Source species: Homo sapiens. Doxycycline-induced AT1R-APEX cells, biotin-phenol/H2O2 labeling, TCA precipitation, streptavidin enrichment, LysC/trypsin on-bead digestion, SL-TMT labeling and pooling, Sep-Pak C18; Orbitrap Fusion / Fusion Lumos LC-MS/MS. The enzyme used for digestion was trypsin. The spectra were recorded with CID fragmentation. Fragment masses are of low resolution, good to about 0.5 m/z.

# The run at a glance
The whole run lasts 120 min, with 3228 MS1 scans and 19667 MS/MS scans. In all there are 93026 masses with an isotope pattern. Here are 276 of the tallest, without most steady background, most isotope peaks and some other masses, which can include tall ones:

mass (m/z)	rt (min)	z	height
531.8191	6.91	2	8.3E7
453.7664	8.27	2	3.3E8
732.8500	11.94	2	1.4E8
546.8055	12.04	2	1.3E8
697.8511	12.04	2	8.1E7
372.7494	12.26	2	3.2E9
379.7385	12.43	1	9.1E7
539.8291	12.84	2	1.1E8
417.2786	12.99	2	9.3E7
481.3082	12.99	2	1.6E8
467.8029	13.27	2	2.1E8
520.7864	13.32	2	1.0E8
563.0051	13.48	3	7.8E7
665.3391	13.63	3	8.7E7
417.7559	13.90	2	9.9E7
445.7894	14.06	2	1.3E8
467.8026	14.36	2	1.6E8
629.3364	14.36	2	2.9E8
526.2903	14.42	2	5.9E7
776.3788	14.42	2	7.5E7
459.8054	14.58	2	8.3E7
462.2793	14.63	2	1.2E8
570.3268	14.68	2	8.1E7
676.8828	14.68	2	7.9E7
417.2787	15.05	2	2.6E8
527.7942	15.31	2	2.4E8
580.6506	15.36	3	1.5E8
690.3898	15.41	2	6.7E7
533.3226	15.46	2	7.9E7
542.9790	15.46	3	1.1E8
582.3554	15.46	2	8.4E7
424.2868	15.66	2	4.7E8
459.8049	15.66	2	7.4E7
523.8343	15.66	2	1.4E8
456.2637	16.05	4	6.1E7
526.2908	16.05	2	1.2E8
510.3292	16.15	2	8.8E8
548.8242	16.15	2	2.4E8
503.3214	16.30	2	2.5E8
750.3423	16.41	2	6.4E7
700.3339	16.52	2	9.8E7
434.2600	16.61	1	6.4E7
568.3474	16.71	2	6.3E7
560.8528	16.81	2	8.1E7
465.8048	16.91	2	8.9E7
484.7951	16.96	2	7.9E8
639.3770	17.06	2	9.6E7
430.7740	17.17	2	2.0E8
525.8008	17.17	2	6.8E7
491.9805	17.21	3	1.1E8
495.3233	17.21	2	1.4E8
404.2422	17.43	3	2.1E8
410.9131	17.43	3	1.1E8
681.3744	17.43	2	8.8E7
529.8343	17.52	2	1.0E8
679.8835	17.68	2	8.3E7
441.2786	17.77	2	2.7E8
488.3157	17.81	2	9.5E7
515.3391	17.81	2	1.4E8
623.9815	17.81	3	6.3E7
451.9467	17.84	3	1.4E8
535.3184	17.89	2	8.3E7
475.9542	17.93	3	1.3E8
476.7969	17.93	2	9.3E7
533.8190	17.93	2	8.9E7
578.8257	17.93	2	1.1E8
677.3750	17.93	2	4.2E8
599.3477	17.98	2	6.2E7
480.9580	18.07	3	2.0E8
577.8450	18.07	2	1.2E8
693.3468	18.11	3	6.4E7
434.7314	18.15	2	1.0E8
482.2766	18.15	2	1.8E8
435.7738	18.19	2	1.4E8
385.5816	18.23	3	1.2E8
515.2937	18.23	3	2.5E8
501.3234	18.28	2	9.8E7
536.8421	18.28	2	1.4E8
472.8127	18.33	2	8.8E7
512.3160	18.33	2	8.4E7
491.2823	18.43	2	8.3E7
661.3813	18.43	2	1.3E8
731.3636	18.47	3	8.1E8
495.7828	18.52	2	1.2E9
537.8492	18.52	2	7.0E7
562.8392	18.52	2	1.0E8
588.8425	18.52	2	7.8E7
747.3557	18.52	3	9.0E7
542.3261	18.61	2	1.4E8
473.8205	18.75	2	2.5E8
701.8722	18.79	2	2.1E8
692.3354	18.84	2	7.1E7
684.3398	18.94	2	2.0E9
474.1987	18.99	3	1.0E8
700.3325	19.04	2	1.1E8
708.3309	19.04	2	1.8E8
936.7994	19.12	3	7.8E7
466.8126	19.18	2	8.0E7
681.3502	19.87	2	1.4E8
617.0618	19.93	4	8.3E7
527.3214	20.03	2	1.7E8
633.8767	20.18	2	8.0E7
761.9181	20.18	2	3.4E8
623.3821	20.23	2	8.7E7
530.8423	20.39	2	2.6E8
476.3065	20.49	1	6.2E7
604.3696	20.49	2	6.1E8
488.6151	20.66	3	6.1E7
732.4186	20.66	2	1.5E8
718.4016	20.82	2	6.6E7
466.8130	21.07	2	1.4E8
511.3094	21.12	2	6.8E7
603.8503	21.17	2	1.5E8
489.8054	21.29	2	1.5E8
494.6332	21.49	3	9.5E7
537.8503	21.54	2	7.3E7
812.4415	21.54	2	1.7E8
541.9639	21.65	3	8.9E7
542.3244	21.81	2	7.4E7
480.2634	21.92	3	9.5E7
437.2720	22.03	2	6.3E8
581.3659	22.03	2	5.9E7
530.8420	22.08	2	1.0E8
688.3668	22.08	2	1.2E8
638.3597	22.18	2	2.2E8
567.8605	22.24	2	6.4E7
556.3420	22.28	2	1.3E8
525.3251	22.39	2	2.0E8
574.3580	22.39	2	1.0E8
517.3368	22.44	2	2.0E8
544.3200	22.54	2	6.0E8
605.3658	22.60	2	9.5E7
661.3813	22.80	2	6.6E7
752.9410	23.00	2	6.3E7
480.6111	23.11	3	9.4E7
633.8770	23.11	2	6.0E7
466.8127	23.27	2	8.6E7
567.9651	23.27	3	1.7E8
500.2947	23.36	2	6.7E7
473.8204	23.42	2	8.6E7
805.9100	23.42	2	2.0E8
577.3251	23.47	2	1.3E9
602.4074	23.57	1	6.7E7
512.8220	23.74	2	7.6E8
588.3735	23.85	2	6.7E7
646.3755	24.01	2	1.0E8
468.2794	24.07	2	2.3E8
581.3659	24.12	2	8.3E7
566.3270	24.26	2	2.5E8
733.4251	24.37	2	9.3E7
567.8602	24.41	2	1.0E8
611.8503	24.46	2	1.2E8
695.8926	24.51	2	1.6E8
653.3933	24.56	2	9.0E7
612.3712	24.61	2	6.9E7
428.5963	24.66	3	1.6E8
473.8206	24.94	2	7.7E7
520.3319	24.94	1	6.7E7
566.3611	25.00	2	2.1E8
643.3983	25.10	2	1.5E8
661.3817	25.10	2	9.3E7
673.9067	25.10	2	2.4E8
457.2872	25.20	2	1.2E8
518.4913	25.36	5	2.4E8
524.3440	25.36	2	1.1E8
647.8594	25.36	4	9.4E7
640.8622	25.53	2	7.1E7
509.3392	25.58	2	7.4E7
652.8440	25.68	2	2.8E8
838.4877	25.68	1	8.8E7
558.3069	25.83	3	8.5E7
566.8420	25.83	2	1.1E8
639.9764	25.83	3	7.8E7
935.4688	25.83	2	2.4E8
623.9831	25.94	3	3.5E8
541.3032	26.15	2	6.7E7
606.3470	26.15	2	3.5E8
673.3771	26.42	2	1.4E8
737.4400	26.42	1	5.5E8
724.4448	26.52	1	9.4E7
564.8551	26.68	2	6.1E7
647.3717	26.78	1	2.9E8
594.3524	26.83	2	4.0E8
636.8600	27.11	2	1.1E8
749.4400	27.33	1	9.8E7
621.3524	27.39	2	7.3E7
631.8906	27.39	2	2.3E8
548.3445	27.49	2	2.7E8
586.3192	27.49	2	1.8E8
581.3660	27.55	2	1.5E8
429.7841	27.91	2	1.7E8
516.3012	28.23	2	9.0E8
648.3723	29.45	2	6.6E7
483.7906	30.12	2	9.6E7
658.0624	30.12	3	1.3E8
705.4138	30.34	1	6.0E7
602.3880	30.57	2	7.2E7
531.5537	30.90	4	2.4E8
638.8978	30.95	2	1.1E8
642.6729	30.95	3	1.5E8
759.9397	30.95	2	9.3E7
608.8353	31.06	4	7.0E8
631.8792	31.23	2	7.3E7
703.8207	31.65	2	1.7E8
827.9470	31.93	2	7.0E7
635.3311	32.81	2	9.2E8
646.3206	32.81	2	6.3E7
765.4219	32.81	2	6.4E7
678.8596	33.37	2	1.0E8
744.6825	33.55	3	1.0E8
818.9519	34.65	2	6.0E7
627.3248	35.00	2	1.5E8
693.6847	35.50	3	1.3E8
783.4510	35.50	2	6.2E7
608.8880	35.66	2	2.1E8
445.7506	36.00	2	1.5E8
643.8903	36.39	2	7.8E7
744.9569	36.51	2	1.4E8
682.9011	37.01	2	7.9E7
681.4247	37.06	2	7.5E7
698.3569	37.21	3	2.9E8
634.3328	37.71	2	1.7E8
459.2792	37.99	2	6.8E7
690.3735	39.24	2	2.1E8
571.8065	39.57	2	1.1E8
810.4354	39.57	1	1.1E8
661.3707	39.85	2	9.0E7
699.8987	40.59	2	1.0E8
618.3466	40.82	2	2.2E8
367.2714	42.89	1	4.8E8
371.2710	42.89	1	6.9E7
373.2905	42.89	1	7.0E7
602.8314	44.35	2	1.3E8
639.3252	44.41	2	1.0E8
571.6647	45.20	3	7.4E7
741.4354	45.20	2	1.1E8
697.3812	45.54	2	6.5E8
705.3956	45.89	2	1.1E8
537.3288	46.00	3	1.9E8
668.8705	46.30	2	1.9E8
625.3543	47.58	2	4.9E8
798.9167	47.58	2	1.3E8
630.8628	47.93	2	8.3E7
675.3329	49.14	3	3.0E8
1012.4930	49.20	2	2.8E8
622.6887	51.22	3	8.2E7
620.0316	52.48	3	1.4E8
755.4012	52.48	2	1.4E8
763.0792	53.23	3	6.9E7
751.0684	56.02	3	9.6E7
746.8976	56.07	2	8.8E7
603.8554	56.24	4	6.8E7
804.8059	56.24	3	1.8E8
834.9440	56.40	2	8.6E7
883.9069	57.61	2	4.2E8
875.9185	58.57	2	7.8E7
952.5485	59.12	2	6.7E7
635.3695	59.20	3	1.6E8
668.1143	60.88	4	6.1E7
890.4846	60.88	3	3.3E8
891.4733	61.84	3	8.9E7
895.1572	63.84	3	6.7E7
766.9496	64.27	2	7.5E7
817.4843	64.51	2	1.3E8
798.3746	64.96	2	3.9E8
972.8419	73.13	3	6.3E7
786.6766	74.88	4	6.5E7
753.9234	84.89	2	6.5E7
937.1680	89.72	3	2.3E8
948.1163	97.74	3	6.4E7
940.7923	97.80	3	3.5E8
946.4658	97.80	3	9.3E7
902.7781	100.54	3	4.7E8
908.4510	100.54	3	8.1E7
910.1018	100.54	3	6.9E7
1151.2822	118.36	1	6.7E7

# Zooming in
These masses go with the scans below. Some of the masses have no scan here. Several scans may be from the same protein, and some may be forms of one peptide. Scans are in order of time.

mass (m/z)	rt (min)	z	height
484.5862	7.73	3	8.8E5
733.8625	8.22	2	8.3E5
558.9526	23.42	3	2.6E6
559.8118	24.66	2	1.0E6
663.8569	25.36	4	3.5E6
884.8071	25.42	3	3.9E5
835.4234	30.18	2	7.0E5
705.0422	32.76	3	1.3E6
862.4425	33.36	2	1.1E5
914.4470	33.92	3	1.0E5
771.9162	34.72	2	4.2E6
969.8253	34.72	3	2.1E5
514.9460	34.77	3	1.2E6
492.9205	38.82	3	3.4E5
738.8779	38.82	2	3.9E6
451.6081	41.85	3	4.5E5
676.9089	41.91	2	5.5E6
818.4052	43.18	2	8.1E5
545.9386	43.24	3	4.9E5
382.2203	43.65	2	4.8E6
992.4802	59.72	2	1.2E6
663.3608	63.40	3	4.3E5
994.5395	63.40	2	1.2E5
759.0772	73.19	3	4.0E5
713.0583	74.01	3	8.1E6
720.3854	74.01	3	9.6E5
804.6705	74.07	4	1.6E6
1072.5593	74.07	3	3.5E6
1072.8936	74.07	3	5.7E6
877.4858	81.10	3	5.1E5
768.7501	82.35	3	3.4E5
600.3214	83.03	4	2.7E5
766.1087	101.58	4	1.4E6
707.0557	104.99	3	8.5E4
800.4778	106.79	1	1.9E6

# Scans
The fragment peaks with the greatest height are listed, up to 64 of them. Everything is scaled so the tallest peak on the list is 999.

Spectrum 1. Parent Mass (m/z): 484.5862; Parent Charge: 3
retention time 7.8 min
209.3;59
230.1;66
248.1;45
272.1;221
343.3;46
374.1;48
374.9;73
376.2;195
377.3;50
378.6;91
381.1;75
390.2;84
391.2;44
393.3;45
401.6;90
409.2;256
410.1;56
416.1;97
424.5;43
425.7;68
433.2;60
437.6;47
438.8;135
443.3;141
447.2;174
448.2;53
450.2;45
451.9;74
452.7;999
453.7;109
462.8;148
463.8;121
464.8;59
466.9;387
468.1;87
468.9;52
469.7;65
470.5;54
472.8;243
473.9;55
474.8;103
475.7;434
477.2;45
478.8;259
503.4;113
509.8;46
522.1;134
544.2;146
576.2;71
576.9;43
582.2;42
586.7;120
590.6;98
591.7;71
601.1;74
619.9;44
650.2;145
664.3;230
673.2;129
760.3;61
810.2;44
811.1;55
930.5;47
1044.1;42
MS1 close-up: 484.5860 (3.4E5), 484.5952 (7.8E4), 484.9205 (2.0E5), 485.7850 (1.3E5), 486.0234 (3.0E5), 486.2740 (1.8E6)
Peak assignments: 272.1 -> y2, 409.2 -> y3, 522.1 -> y4, 650.2 -> y5, 390.2 -> y6++, 576.2 -> y9++, 416.1 -> b2, 544.2 -> b3, 673.2 -> b4, 401.6 -> b5++, 590.6 -> b8++, 478.8 -> parent-H2O+++, 410.1 -> y3 isotope
Peptide candidates:
* [+229.1629]-ADQEEQIHPR (near certain, 99%)
Protein: LIM domain and actin-binding protein 1 (LIMA1, Q9UHB6)

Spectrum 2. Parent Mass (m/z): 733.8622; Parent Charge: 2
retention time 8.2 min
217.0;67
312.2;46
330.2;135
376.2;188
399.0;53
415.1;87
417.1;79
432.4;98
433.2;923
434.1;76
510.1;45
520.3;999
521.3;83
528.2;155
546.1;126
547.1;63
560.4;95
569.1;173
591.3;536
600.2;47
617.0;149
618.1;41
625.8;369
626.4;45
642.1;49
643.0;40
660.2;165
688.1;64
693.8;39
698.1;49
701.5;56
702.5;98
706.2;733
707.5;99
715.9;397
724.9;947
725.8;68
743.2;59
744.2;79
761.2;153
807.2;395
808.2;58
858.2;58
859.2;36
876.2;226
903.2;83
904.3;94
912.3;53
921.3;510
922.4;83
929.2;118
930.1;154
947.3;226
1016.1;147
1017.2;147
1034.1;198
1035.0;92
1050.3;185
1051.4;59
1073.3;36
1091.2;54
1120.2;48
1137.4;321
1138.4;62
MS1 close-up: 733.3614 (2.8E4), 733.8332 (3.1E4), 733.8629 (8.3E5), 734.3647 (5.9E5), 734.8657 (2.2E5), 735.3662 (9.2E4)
Peak assignments: 376.2 -> y1, 433.2 -> y2, 520.3 -> y3, 591.3 -> y4, 706.2 -> y5, 807.2 -> y6, 921.3 -> y7, 1050.3 -> y8, 1137.4 -> y9, 569.1 -> y9++, 625.8 -> y10++, 217.0 -> b2, 330.2 -> b3, 417.1 -> b4, 546.1 -> b5, 660.2 -> b6, 761.2 -> b7, 876.2 -> b8, 947.3 -> b9, 1091.2 -> b11, 904.3 -> y7-NH3, 560.4 -> y9-H2O++, 617.0 -> y10-H2O++, 312.2 -> b3-H2O, 399.0 -> b4-H2O, 528.2 -> b5-H2O, 642.1 -> b6-H2O, 743.2 -> b7-H2O, 744.2 -> b7-NH3, 858.2 -> b8-H2O, 929.2 -> b9-H2O, 1073.3 -> b11-H2O, 724.9 -> parent-H2O++, 434.1 -> y2 isotope, 521.3 -> y3 isotope, 808.2 -> y6 isotope, 922.4 -> y7 isotope, 1051.4 -> y8 isotope, 1138.4 -> y9 isotope
Peptide candidates:
* SEISENTDASGK[+229.1629] (near certain, 99%)
Protein: LIM domain and actin-binding protein 1 (LIMA1, Q9UHB6)

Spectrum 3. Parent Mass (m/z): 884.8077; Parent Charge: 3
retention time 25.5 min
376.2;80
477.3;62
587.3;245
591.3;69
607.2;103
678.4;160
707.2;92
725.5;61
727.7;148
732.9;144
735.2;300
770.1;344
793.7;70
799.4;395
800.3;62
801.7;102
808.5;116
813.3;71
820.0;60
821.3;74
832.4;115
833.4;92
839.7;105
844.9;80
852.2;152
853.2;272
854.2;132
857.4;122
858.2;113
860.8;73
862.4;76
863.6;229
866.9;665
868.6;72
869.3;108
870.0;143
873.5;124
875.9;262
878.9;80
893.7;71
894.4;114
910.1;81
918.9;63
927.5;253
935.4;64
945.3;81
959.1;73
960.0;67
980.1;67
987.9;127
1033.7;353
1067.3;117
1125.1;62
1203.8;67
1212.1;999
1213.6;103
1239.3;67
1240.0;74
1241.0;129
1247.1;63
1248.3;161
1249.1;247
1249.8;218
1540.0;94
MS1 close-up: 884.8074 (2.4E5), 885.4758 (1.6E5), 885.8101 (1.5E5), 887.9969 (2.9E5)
Peak assignments: 376.2 -> y1, 477.3 -> y2, 591.3 -> y3, 678.4 -> y4, 735.2 -> y5, 1067.3 -> y8, 1033.7 -> y16++, 587.3 -> b1, 799.4 -> b3, 1213.6 -> b6, 607.2 -> b6++, 727.7 -> b8++, 793.7 -> b9++, 894.4 -> b11++, 987.9 -> b13++, 927.5 -> y14++ or a4, 878.9 -> parent-H2O+++, 800.3 -> b3 isotope
Peptide candidates:
* [+229.1629]-K[+229.1629]PDREEIQMSNMGSNTK[+229.1629] (near certain, 99%)
Protein: Catenin delta-1 (CTNND1, O60716)

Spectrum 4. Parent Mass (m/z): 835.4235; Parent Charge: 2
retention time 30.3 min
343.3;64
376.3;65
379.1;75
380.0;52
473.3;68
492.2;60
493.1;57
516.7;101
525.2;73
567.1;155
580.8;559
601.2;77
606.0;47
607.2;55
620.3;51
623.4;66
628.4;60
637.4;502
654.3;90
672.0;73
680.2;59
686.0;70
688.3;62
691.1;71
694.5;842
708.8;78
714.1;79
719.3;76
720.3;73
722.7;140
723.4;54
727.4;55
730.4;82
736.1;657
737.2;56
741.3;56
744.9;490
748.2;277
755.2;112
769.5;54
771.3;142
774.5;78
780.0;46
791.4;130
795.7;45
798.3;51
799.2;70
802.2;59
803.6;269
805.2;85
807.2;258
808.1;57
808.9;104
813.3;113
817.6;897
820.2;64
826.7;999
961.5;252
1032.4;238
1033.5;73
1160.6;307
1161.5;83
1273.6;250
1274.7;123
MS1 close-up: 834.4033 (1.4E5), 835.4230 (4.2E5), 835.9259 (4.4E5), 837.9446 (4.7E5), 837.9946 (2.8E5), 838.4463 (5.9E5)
Peak assignments: 343.3 -> b1, 654.3 -> b4, 741.3 -> b5, 798.3 -> b6, 961.5 -> b7, 1032.4 -> b8, 516.7 -> b8++, 1160.6 -> b9, 580.8 -> b9++, 1273.6 -> b10, 637.4 -> b10++, 694.5 -> b11++, 744.9 -> b12++, 379.1 -> y3-H2O, 492.2 -> y4-H2O, 620.3 -> y5-H2O, 723.4 -> b5-H2O, 826.7 -> parent-H2O++, 1033.5 -> b8 isotope, 1161.5 -> b9 isotope, 1274.7 -> b10 isotope
Peptide candidates:
* [+229.1629]-LSHSSGYAQLNTY (near certain, 99%)
Protein: Kin of IRRE-like protein 1 (KIRREL1, Q96J84)

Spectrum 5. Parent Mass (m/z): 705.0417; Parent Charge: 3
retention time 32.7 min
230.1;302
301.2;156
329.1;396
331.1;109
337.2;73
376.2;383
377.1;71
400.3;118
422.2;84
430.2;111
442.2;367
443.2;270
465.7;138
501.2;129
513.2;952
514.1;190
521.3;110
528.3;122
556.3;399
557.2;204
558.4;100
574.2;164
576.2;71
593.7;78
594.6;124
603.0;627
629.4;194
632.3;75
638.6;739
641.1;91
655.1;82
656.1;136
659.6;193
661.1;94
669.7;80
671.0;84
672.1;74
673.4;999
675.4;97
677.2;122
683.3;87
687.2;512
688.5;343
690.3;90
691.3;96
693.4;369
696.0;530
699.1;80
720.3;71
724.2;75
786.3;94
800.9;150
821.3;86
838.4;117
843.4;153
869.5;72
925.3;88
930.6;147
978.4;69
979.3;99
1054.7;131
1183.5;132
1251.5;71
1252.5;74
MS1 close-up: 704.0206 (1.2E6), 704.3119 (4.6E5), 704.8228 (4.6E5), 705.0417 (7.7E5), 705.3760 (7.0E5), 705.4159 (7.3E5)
Peak assignments: 376.2 -> y1, 673.4 -> y3, 337.2 -> y3++, 786.3 -> y4, 843.4 -> y5, 422.2 -> y5++, 930.6 -> y6, 465.7 -> y6++, 594.6 -> y8++, 638.6 -> y9++, 400.3 -> b2, 724.2 -> b5, 838.4 -> b6, 925.3 -> b7, 1183.5 -> b9, 869.5 -> b14++, 521.3 -> y7-H2O++, 629.4 -> y9-H2O++, 821.3 -> b6-NH3, 1252.5 -> b10-H2O, 513.2 -> y2 or b3, 800.9 -> y12++ or b13++, 699.1 -> parent-H2O+++, 377.1 -> y1 isotope
Peptide candidates:
* [+229.1629]-GLLPNNSEESGIC[+57.0215]HK[+229.1629] (near certain, 99%)
Protein: Solute carrier family 53 member 1 (XPR1, Q9UBH6)

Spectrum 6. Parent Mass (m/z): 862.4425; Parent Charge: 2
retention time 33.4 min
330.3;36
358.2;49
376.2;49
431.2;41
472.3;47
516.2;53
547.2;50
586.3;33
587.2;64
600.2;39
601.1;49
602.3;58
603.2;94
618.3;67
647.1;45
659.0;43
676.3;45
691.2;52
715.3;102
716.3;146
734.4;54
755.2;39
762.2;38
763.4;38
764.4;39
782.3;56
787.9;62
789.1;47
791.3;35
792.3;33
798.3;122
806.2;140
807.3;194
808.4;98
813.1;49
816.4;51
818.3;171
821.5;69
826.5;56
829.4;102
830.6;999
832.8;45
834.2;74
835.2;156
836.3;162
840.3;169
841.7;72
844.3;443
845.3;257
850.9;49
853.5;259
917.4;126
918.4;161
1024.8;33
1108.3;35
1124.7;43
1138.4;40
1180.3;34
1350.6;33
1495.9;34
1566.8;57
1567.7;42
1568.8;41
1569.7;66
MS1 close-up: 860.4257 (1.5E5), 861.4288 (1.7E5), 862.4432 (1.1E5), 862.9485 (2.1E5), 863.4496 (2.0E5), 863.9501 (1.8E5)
Peak assignments: none
Peptide candidates: not identified

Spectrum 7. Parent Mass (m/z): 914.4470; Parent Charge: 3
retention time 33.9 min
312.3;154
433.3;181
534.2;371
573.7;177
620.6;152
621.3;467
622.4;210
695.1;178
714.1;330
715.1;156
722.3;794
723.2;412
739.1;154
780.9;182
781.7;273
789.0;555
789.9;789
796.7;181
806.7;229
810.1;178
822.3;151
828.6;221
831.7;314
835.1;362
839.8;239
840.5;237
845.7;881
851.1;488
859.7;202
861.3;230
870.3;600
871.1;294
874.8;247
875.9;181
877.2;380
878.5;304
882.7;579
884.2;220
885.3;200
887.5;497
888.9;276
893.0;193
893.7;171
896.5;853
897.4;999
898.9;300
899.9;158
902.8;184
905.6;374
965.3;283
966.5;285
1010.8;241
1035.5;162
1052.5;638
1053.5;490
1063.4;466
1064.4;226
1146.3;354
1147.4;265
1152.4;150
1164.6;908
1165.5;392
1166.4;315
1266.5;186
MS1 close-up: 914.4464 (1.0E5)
Peak assignments: 433.3 -> y2, 534.2 -> y3, 621.3 -> y4, 722.3 -> y5, 851.1 -> y6, 965.3 -> y7, 1052.5 -> y8, 789.9 -> y13++, 839.8 -> y14++, 714.1 -> b4, 877.2 -> b5, 1063.4 -> b6, 1164.6 -> b7, 695.1 -> b9++, 739.1 -> b10++, 845.7 -> b12++, 888.9 -> b13++, 1010.8 -> b15++, 622.4 -> y4 isotope, 715.1 -> b4 isotope, 723.2 -> y5 isotope, 1053.5 -> y8 isotope, 1064.4 -> b6 isotope, 1165.5 -> b7 isotope
Peptide candidates:
* [+229.1629]-MSEHYWTPQSNVSNETSTGK[+229.1629] (near certain, 99%)
Protein: Ubiquitin carboxyl-terminal hydrolase 24 (USP24, Q9UPU5)

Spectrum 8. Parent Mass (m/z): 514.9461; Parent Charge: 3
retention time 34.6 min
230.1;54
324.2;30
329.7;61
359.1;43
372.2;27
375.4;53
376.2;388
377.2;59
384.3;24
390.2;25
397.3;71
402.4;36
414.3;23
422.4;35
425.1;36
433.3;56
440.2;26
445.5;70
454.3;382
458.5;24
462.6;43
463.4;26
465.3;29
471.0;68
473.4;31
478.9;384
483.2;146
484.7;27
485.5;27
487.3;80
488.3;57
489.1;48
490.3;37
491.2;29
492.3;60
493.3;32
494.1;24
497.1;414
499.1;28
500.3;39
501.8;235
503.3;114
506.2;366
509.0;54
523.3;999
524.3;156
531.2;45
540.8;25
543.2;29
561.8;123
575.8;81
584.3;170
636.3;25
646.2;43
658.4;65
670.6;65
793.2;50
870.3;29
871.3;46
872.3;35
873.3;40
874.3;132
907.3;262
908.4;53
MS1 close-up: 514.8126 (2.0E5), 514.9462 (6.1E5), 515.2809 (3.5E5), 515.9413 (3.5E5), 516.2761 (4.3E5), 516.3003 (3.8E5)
Peak assignments: 376.2 -> y1, 523.3 -> y2, 636.3 -> y3, 531.2 -> b3, 646.2 -> b4, 793.2 -> b5, 907.3 -> b6, 454.3 -> b6++, 584.3 -> b8++, 501.8 -> b7-H2O++, 503.3 -> a3, 575.8 -> b8-H2O++ or b8-NH3++, 377.2 -> y1 isotope, 524.3 -> y2 isotope, 908.4 -> b6 isotope
Peptide candidates:
* [+229.1629]-TAEDM[+15.9949]NLFK[+229.1629] (near certain, 99%)
Protein: Acyl-CoA 6-desaturase (FADS2, O95864)

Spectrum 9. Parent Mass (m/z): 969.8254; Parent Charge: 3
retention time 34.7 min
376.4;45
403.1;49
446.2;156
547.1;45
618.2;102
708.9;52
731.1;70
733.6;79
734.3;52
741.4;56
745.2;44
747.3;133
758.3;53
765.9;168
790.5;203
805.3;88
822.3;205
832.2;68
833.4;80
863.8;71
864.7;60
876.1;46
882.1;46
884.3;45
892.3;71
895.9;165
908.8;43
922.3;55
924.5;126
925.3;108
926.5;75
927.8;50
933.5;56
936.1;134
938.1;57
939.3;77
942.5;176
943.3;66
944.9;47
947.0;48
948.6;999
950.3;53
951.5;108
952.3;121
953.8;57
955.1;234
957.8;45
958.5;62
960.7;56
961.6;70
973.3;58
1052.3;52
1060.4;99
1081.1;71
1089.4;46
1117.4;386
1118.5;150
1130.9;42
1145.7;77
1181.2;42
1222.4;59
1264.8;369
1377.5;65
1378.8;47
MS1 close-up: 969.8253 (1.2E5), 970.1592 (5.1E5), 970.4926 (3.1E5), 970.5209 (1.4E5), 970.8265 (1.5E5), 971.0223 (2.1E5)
Peak assignments: 446.2 -> y4, 547.1 -> y5, 618.2 -> y6, 747.3 -> y7, 973.3 -> y9, 1060.4 -> y10, 1117.4 -> y11, 1264.8 -> y12, 1377.5 -> y13, 833.4 -> y16++, 955.1 -> y19++, 805.3 -> b3, 708.9 -> b10++, 765.9 -> b11++, 822.3 -> b12++, 895.9 -> b13++, 924.5 -> b14++, 1081.1 -> b17++, 1145.7 -> b18++, 1181.2 -> b19++, 1118.5 -> y11 isotope
Peptide candidates:
* [+229.1629]-AM[+15.9949]K[+229.1629]PPGGESSNLFGSPEEATPSSR (near certain, 98%)
Protein: Jupiter microtubule associated homolog 2 (JPT2, Q9H910)

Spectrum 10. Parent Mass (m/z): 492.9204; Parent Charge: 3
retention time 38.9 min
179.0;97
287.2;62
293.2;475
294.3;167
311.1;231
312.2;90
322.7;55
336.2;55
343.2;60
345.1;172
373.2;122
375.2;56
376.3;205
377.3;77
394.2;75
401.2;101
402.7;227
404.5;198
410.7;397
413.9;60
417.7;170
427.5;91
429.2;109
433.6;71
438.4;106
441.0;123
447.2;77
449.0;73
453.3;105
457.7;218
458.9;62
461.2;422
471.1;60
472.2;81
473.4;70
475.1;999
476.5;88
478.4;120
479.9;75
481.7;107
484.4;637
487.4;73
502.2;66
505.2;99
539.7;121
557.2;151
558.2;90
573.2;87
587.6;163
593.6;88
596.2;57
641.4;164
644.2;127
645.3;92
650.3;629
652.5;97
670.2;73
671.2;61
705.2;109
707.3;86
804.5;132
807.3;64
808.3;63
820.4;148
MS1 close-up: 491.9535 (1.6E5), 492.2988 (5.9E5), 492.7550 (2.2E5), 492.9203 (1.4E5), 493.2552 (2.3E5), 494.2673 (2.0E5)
Peak assignments: 179.0 -> y1, 429.2 -> y3, 557.2 -> y4, 670.2 -> y5, 417.7 -> y6++, 502.2 -> b3, 573.2 -> b4, 322.7 -> b5++, 807.3 -> b6, 404.5 -> b6++, 461.2 -> b7++, 593.6 -> b9++, 650.3 -> b10++, 484.4 -> b3-H2O
Peptide candidates:
* [+229.1629]-SNAAAYLQHLC[+57.0215] (near certain, 99%)
Protein: Catenin delta-1 (CTNND1, O60716) (or a close relative)

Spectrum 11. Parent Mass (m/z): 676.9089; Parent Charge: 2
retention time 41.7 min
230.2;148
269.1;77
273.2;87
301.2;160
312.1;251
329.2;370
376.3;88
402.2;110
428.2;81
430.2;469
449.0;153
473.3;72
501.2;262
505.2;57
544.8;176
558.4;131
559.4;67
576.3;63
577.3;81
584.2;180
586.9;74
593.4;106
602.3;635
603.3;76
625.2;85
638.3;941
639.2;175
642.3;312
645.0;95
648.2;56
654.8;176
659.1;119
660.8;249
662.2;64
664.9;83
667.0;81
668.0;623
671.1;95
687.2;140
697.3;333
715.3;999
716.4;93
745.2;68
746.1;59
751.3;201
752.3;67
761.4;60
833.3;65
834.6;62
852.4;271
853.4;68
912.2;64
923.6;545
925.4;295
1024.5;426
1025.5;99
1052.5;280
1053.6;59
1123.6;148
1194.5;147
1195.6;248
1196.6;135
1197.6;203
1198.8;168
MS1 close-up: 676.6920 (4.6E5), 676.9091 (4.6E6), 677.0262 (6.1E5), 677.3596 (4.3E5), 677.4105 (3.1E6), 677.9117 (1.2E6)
Peak assignments: 329.2 -> y3, 428.2 -> y4, 638.3 -> y6, 751.3 -> y7, 376.3 -> y7++, 852.4 -> y8, 923.6 -> y9, 1052.5 -> y10, 301.2 -> b1, 430.2 -> b2, 501.2 -> b3, 602.3 -> b4, 715.3 -> b5, 925.4 -> b7, 1024.5 -> b8, 312.1 -> y3-NH3, 584.2 -> b4-H2O, 697.3 -> b5-H2O, 273.2 -> a1, 402.2 -> a2, 473.3 -> a3, 668.0 -> parent-H2O++, 603.3 -> b4 isotope, 639.2 -> y6 isotope, 716.4 -> b5 isotope, 752.3 -> y7 isotope, 853.4 -> y8 isotope, 1025.5 -> b8 isotope, 1053.6 -> y10 isotope
Peptide candidates:
* [+229.1629]-AEATIPLVPGR (near certain, 99%)
Protein: NEDD4 family-interacting protein 1 (NDFIP1, Q9BT67)

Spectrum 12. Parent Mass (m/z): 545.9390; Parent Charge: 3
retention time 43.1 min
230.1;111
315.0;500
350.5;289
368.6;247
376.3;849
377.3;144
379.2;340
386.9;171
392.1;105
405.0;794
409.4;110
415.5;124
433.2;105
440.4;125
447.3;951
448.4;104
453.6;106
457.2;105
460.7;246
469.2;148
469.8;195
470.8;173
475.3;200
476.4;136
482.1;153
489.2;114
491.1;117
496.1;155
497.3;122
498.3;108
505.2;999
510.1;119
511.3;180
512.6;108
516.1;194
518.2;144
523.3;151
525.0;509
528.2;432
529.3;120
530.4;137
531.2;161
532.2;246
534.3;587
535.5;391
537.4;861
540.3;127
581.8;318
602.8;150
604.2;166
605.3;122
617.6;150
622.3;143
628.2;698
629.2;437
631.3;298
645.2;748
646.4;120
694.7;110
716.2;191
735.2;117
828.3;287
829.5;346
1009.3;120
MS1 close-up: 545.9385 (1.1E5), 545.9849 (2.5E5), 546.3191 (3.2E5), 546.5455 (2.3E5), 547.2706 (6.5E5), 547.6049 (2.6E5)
Peak assignments: 531.2 -> y5, 628.2 -> y6, 315.0 -> y6++, 350.5 -> y7++, 491.1 -> b2, 604.2 -> b3, 469.2 -> b6++, 505.2 -> b7++, 581.8 -> b9++, 457.2 -> y4-NH3, 540.3 -> parent-H2O+++
Peptide candidates:
* [+229.1629]-FNLMSDAPGDSPR (very likely, 90%)
Protein: Protocadherin-1 (PCDH1, Q08174)

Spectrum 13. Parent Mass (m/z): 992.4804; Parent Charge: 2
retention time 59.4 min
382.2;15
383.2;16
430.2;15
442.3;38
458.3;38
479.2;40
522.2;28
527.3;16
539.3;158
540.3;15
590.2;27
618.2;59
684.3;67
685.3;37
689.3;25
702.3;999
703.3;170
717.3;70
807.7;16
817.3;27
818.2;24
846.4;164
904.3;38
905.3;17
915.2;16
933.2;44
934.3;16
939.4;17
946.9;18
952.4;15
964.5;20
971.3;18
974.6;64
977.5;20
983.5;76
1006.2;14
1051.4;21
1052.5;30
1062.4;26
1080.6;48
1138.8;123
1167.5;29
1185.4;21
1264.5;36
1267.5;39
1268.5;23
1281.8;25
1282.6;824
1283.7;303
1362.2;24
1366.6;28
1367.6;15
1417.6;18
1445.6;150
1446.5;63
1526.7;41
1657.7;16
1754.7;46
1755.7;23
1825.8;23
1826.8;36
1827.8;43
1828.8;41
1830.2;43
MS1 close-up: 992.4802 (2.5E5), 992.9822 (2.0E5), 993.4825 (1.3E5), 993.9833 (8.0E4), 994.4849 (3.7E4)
Peak assignments: none
Peptide candidates: not identified

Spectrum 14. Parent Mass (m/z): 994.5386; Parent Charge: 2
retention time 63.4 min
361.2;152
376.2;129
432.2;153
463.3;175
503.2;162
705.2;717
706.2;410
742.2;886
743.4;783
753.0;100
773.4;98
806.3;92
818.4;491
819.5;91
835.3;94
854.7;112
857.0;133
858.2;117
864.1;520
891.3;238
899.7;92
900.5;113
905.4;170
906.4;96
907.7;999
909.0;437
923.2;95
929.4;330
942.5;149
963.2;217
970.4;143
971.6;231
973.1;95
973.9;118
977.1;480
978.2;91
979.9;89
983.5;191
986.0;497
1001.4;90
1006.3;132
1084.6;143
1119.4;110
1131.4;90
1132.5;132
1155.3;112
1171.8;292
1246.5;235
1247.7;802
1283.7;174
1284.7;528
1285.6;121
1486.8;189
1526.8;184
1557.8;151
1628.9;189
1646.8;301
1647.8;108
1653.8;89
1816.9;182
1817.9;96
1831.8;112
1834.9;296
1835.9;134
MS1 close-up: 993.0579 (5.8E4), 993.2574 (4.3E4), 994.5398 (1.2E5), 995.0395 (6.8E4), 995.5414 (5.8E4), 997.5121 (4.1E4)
Peak assignments: 742.2 -> y7, 970.4 -> y9, 1283.7 -> y12, 361.2 -> b1, 432.2 -> b2, 503.2 -> b3, 705.2 -> b5, 818.4 -> b6, 905.4 -> b7, 1131.4 -> b9, 1246.5 -> b10, 706.2 -> b5 isotope, 819.5 -> b6 isotope, 906.4 -> b7 isotope
Peptide candidates:
* [+229.1629]-MAASDISLLDAQSAPLR (near certain, 99%)
Protein: Beta-lactoglobulin (LGB, P02754, Bos taurus), a common contaminant

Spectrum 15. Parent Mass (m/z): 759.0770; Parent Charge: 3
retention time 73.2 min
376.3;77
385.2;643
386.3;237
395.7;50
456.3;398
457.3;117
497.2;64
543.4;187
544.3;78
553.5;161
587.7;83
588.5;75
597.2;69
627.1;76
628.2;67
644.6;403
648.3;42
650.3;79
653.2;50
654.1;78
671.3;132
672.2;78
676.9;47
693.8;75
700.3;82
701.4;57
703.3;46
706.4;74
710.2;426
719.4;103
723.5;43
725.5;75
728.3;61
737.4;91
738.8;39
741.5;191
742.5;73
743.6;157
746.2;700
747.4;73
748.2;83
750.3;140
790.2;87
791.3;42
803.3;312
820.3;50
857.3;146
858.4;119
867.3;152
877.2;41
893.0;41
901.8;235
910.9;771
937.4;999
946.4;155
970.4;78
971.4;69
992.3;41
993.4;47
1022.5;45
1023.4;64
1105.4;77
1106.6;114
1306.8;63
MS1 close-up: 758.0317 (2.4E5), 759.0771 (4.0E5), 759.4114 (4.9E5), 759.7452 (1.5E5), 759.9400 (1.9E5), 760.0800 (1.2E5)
Relative to scan 14, the neutral mass is about 287.15 Da heavier. The peaks in common include scan 14's y9. Moved by the same mass: that scan's b1 to 648.3 (b4 here), b2 to 719.4 (b5 here), b3 to 790.2 (b6 here), b5 to 992.3 (b8 here), b6 to 1105.4 (b9 here).
Peak assignments: 385.2 -> y3, 456.3 -> y4, 543.4 -> y5, 671.3 -> y6, 857.3 -> y8, 970.4 -> y9, 700.3 -> y13++, 743.6 -> y14++, 648.3 -> b4, 719.4 -> b5, 790.2 -> b6, 992.3 -> b8, 1105.4 -> b9, 553.5 -> b9++, 710.2 -> b12++, 803.3 -> b14++, 867.3 -> b15++, 910.9 -> b16++, 946.4 -> b17++, 587.7 -> b10-H2O++, 644.6 -> b11-H2O++, 386.3 -> y3 isotope, 457.3 -> y4 isotope, 544.3 -> y5 isotope, 791.3 -> b6 isotope
Peptide candidates:
* [+229.1629]-SLAM[+15.9949]AASDISLLDAQSAPLR (near certain, 99%)
Protein: Beta-lactoglobulin (LGB, P02754, Bos taurus), a common contaminant

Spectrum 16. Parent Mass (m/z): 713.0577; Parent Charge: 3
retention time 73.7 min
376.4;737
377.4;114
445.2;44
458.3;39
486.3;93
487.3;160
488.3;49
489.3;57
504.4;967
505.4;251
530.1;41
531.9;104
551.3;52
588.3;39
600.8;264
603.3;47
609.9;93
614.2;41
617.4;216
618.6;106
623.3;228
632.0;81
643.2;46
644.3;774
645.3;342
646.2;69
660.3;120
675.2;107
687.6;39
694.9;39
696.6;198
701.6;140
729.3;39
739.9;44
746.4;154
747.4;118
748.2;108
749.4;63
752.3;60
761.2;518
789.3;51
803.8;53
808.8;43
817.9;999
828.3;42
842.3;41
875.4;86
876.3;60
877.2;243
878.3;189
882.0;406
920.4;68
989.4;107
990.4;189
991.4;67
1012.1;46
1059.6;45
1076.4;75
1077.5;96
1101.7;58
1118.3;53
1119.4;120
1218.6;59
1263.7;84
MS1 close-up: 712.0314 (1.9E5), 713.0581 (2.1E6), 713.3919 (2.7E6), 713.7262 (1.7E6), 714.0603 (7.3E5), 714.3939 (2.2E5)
Peak assignments: 376.4 -> y1, 504.4 -> y2, 617.4 -> y3, 746.4 -> y4, 875.4 -> y5, 458.3 -> b2, 644.3 -> b4, 842.3 -> b6, 989.4 -> b7, 1076.4 -> b8, 632.0 -> b9++, 696.6 -> b10++, 761.2 -> b11++, 817.9 -> b12++, 487.3 -> y2-NH3, 486.3 -> y2-H2O or b7-H2O++, 377.4 -> y1 isotope, 488.3 -> y2-NH3 isotope, 505.4 -> y2 isotope, 618.6 -> y3 isotope, 645.3 -> b4 isotope, 876.3 -> y5 isotope
Peptide candidates:
* [+229.1629]-EVSVPTFSWEEIQK[+229.1629] (near certain, 99%)
Protein: Acyl-CoA 6-desaturase (FADS2, O95864)

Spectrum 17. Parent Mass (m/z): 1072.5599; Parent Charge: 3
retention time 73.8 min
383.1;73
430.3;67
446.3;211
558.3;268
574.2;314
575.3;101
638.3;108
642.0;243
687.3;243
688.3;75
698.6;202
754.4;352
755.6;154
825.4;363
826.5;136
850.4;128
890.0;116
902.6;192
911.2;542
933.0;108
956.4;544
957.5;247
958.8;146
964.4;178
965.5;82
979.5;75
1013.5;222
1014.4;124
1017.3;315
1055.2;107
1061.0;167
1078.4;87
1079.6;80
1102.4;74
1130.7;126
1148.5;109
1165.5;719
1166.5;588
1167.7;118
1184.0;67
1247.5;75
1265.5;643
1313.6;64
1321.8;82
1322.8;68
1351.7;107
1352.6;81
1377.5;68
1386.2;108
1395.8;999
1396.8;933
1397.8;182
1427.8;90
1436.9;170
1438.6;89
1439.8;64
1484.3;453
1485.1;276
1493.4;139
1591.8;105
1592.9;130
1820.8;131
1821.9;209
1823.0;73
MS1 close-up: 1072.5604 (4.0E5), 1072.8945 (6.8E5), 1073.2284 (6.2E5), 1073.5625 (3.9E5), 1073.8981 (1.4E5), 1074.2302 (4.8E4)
Peak assignments: 446.3 -> y4, 574.2 -> y5, 687.3 -> y6, 850.4 -> y7, 964.4 -> y8, 1078.4 -> y9, 1165.5 -> y10, 1351.7 -> y12, 1438.6 -> y13, 1820.8 -> y17, 911.2 -> y17++, 1102.4 -> y21++, 1130.7 -> y22++, 430.3 -> b2, 558.3 -> b3, 754.4 -> b5, 825.4 -> b6, 956.4 -> b7, 1013.5 -> b8, 1395.8 -> b12, 1591.8 -> b14, 890.0 -> b16++, 933.0 -> b17++, 1184.0 -> b22++, 1321.8 -> b24++, 1148.5 -> y10-NH3, 1247.5 -> y11-NH3, 638.3 -> b4-NH3, 1017.3 -> b19-H2O++, 1265.5 -> b23++ or b11-NH3, 575.3 -> y5 isotope, 688.3 -> y6 isotope, 826.5 -> b6 isotope, 957.5 -> b7 isotope, 965.5 -> y8 isotope, 1014.4 -> b8 isotope, 1166.5 -> y10 isotope, 1352.6 -> y12 isotope, 1396.8 -> b12 isotope, 1439.8 -> y13 isotope
Peptide candidates:
* [+229.1629]-TVQPVAMGPDGLPVDASSVSNNYIQTLGR (near certain, 99%)
Protein: Catenin delta-1 (CTNND1, O60716)

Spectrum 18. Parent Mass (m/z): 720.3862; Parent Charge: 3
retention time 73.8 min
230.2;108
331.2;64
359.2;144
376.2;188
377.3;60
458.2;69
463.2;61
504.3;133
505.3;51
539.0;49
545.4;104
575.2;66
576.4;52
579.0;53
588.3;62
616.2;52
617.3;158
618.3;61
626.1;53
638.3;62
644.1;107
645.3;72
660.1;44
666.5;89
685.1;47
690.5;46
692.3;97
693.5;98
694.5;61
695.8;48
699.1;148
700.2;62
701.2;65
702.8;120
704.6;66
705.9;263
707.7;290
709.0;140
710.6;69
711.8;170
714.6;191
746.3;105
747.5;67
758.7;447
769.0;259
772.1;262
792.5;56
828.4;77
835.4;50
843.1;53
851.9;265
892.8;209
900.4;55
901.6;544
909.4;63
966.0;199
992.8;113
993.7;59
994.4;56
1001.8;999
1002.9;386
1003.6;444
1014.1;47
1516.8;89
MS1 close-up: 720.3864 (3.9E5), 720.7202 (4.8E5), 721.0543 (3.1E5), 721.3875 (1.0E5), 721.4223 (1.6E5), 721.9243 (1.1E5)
Peak assignments: none
Peptide candidates: unknown

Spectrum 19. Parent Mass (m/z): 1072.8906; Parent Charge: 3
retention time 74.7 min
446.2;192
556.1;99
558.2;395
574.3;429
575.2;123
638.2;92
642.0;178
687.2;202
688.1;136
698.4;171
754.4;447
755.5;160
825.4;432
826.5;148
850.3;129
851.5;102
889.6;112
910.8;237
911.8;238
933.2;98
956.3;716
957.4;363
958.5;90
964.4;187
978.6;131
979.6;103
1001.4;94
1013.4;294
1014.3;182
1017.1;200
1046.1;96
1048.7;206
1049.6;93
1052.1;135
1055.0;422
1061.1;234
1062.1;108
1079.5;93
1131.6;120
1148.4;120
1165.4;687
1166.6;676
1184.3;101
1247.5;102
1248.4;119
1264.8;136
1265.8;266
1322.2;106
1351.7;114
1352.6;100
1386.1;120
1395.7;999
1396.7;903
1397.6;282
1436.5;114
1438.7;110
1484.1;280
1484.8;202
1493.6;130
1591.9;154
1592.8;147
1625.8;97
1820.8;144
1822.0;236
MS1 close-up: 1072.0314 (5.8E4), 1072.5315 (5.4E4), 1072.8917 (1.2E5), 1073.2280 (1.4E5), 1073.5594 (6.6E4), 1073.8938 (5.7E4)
Peak assignments: 446.2 -> y4, 574.3 -> y5, 687.2 -> y6, 850.3 -> y7, 964.4 -> y8, 1079.5 -> y9, 1625.8 -> y15, 1822.0 -> y17, 911.8 -> y17++, 558.2 -> b3, 754.4 -> b5, 825.4 -> b6, 956.3 -> b7, 1013.4 -> b8, 1395.7 -> b12, 1591.9 -> b14, 889.6 -> b16++, 933.2 -> b17++, 1184.3 -> b22++, 1322.2 -> b24++, 1386.1 -> b25++, 1436.5 -> b26++, 1148.4 -> y10-H2O, 1247.5 -> y11-H2O, 638.2 -> b4-NH3, 1017.1 -> b19-H2O++, 1484.1 -> b27-H2O++, 1265.8 -> b23++ or y11, 1493.6 -> b27++ or y14-NH3, 575.2 -> y5 isotope, 755.5 -> b5 isotope, 826.5 -> b6 isotope, 957.4 -> b7 isotope, 1014.3 -> b8 isotope, 1396.7 -> b12 isotope, 1592.8 -> b14 isotope
Peptide candidates:
* [+229.1629]-TVQPVAMGPDGLPVDASSVSN[+0.9840]NYIQTLGR (toss-up, 45%)
* [+229.1629]-TVQPVAMGPDGLPVDASSVSNNYIQTLGR at M+1 (toss-up, 40%)
* [+229.1629]-TVQPVAMGPDGLPVDASSVSNN[+0.9840]YIQTLGR (long shot, 10%)
Protein: Catenin delta-1 (CTNND1, O60716)

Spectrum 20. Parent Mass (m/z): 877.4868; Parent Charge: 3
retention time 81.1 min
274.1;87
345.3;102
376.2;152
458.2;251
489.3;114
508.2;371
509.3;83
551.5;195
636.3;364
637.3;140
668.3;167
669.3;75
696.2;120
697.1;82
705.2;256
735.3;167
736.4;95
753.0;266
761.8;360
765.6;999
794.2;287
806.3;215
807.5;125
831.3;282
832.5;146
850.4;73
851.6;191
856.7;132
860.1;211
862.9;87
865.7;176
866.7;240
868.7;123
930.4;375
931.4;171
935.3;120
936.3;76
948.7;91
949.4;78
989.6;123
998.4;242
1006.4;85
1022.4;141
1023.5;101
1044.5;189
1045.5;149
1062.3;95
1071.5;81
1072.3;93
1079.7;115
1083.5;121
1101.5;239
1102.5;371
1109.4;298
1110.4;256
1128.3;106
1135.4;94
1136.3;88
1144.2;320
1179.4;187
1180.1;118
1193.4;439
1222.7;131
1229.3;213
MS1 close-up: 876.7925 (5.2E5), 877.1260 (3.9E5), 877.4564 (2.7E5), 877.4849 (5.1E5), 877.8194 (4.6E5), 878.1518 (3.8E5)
Peak assignments: 274.1 -> y2, 345.3 -> y3, 508.2 -> y4, 636.3 -> y5, 735.3 -> y6, 806.3 -> y7, 935.3 -> y8, 1022.4 -> y9, 1109.4 -> y10, 1222.7 -> y11, 765.6 -> y14++, 458.2 -> b2, 831.3 -> b5, 930.4 -> b6, 1044.5 -> b7, 1101.5 -> b8, 761.8 -> b12++, 948.7 -> b16++, 998.4 -> b17++, 1062.3 -> b18++, 1083.5 -> b8-H2O, 668.3 -> b4 or y12++, 509.3 -> y4 isotope, 637.3 -> y5 isotope, 736.4 -> y6 isotope, 832.5 -> b5 isotope, 931.4 -> b6 isotope, 936.3 -> y8 isotope, 1023.5 -> y9 isotope, 1045.5 -> b7 isotope, 1110.4 -> y10 isotope
Peptide candidates:
* [+229.1629]-EVPLYVNGPPIISSEAVQYAVR (near certain, 99%)
Protein: Kin of IRRE-like protein 1 (KIRREL1, Q96J84)

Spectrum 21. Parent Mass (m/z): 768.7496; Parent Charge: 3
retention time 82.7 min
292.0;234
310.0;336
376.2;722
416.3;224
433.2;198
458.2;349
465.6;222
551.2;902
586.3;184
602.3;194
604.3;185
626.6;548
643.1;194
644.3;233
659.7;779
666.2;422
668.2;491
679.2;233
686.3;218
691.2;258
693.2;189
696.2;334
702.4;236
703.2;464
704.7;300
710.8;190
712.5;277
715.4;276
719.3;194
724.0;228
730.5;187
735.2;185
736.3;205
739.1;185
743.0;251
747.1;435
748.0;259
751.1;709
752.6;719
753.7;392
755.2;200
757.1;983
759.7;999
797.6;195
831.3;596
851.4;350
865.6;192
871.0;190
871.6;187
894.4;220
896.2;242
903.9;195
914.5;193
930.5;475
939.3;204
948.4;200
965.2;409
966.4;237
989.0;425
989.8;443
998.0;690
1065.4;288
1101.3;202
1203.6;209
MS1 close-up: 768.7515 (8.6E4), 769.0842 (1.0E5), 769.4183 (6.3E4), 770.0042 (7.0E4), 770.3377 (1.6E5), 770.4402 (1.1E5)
Compared with scan 20, this peptide measures about 326.21 Da lighter. Recurring here: that scan's b2, b5, b6, b16++ and b17++. Moved by the same mass: scan 20's y5 to 310.0 (y2 here), y9 to 696.2 (y6 here), y11 to 896.2 (y8 here).
Peak assignments: 310.0 -> y2, 696.2 -> y6, 896.2 -> y8, 1203.6 -> y11, 458.2 -> b2, 668.2 -> b4, 831.3 -> b5, 930.5 -> b6, 704.7 -> b11++, 948.4 -> b16++, 998.0 -> b17++, 292.0 -> y2-H2O, 679.2 -> y6-NH3, 752.6 -> b12-H2O++, 903.9 -> b15-H2O++, 989.0 -> b17-H2O++
Peptide candidates:
* [+229.1629]-EVPLYVNGPPIISSEAVQY (very likely, 90%)
Protein: Kin of IRRE-like protein 1 (KIRREL1, Q96J84)

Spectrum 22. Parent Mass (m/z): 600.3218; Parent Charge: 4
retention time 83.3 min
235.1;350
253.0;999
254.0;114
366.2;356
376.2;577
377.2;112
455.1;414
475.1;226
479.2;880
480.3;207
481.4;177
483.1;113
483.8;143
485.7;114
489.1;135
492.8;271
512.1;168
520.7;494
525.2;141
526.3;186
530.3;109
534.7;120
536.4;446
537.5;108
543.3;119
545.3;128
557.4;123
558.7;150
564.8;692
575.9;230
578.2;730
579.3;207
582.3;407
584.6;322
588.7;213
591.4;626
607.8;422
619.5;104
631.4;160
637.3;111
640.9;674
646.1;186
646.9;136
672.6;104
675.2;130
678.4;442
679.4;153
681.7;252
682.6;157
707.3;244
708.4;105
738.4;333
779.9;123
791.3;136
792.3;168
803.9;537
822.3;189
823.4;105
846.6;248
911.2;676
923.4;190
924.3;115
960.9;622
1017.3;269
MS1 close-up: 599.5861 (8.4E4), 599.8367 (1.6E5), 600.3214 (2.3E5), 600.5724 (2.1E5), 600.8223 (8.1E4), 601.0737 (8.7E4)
Peak assignments: 253.0 -> y2, 366.2 -> y3, 479.2 -> y4, 578.2 -> y5, 707.3 -> y6, 822.3 -> y7, 923.4 -> y8, 485.7 -> b6++, 646.1 -> b9++, 681.7 -> b10++, 455.1 -> b10+++, 738.4 -> b11++, 846.6 -> b13++, 564.8 -> b13+++, 911.2 -> b14++, 607.8 -> b14+++, 960.9 -> b15++, 640.9 -> b15+++, 1017.3 -> b16++, 678.4 -> b16+++, 235.1 -> y2-H2O, 637.3 -> b9-H2O++, 779.9 -> b12-H2O++, 480.3 -> y4 isotope, 579.3 -> y5 isotope, 708.4 -> y6 isotope, 823.4 -> y7 isotope, 924.3 -> y8 isotope
Peptide candidates:
* [+229.1629]-M[+15.9949]EIVDHALHALTDEVIIPH (near certain, 99%)
Protein: Catenin delta-1 (CTNND1, O60716)

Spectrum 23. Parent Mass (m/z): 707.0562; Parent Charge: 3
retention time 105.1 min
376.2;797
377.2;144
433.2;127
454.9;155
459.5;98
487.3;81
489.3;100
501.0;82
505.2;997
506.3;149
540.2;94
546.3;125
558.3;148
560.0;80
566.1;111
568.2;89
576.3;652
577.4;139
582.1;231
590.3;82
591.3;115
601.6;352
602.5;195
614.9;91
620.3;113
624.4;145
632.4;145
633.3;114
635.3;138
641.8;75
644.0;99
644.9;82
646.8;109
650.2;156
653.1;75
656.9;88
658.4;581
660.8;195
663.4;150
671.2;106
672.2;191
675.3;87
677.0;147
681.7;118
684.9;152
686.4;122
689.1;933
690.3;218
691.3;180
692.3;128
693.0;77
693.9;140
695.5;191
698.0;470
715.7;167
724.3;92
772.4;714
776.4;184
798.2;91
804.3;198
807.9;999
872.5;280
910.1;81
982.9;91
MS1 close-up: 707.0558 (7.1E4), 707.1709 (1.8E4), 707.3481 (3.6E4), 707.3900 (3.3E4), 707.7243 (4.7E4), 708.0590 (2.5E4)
Peak assignments: 376.2 -> y1, 505.2 -> y2, 576.3 -> y3, 689.1 -> y4, 804.3 -> y5, 624.4 -> y9++, 566.1 -> b7++, 601.6 -> b8++, 658.4 -> b9++, 715.7 -> b10++, 772.4 -> b11++, 807.9 -> b12++, 487.3 -> a2 or y2-H2O, 872.5 -> b13++ or b5, 377.2 -> y1 isotope, 506.3 -> y2 isotope, 577.4 -> y3 isotope
Peptide candidates:
* [+229.1629]-WVEDIQMAIDLAEK[+229.1629] (near certain, 99%)
Protein: FERM, ARHGEF and pleckstrin domain-containing protein 1 (FARP1, Q9Y4F1)

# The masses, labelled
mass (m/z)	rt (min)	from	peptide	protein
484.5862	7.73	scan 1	[+229.1629]-ADQEEQIHPR	LIMA1
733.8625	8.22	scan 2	SEISENTDASGK[+229.1629]	LIMA1
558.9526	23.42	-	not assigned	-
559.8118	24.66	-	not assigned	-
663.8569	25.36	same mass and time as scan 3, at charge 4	[+229.1629]-K[+229.1629]PDREEIQMSNMGSNTK[+229.1629]	CTNND1
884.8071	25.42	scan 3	[+229.1629]-K[+229.1629]PDREEIQMSNMGSNTK[+229.1629]	CTNND1
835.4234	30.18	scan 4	[+229.1629]-LSHSSGYAQLNTY	KIRREL1
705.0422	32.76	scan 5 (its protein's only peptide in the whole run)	[+229.1629]-GLLPNNSEESGIC[+57.0215]HK[+229.1629]	XPR1 (rests on one peptide)
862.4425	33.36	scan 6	not assigned	-
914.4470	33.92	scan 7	[+229.1629]-MSEHYWTPQSNVSNETSTGK[+229.1629]	USP24
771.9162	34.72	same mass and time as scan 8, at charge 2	[+229.1629]-TAEDM[+15.9949]NLFK[+229.1629]	FADS2
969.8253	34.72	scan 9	[+229.1629]-AM[+15.9949]K[+229.1629]PPGGESSNLFGSPEEATPSSR	JPT2
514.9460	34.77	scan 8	[+229.1629]-TAEDM[+15.9949]NLFK[+229.1629]	FADS2
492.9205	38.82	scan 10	[+229.1629]-SNAAAYLQHLC[+57.0215]	CTNND1 (or a close relative)
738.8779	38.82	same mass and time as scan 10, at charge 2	[+229.1629]-SNAAAYLQHLC[+57.0215]	CTNND1 (or a close relative)
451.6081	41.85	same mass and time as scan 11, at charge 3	[+229.1629]-AEATIPLVPGR	NDFIP1
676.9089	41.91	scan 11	[+229.1629]-AEATIPLVPGR	NDFIP1
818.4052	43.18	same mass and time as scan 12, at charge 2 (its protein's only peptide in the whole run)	[+229.1629]-FNLMSDAPGDSPR	PCDH1 (rests on one peptide)
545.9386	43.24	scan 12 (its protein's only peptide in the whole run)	[+229.1629]-FNLMSDAPGDSPR	PCDH1 (rests on one peptide)
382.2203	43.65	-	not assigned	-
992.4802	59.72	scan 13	not assigned	-
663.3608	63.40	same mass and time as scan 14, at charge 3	[+229.1629]-MAASDISLLDAQSAPLR	LGB of Bos taurus, a contaminant
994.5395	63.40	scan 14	[+229.1629]-MAASDISLLDAQSAPLR	LGB of Bos taurus, a contaminant
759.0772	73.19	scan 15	[+229.1629]-SLAM[+15.9949]AASDISLLDAQSAPLR	LGB of Bos taurus, a contaminant
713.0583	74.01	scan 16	[+229.1629]-EVSVPTFSWEEIQK[+229.1629]	FADS2
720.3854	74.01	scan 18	not assigned	-
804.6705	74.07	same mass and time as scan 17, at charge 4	[+229.1629]-TVQPVAMGPDGLPVDASSVSNNYIQTLGR	CTNND1
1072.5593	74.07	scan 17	[+229.1629]-TVQPVAMGPDGLPVDASSVSNNYIQTLGR	CTNND1
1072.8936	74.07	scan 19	[+229.1629]-TVQPVAMGPDGLPVDASSVSN[+0.9840]NYIQTLGR (modification uncertain)	CTNND1
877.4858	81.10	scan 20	[+229.1629]-EVPLYVNGPPIISSEAVQYAVR	KIRREL1
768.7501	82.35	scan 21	[+229.1629]-EVPLYVNGPPIISSEAVQY	KIRREL1
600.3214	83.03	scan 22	[+229.1629]-M[+15.9949]EIVDHALHALTDEVIIPH	CTNND1
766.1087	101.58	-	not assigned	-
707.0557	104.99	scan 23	[+229.1629]-WVEDIQMAIDLAEK[+229.1629]	FARP1
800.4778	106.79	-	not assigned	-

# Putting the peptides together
- Scans 1 and 2: 2 peptides of LIM domain and actin-binding protein 1 (LIMA1, Q9UHB6). These scans cover residues 118-127 and 175-186 of its 759 residues.
- Scans 3, 10, 17, 19 and 22: 4 peptides of Catenin delta-1 (CTNND1, O60716). These scans cover residues 152-180, 384-394, 487-505 and 882-898 of its 968 residues. 1 of the peptides could also come from a close relative.
- Scans 4, 20 and 21: 3 peptides of Kin of IRRE-like protein 1 (KIRREL1, Q96J84). These scans cover residues 384-405 and 641-653 of its 757 residues.
- Scans 8 and 16: 2 peptides of Acyl-CoA 6-desaturase (FADS2, O95864). These scans cover residues 15-28 and 119-127 of its 444 residues.
- Scans 14 and 15: 2 peptides of Beta-lactoglobulin (LGB, P02754, Bos taurus), a common contaminant. These scans cover residues 37-56 of its 178 residues.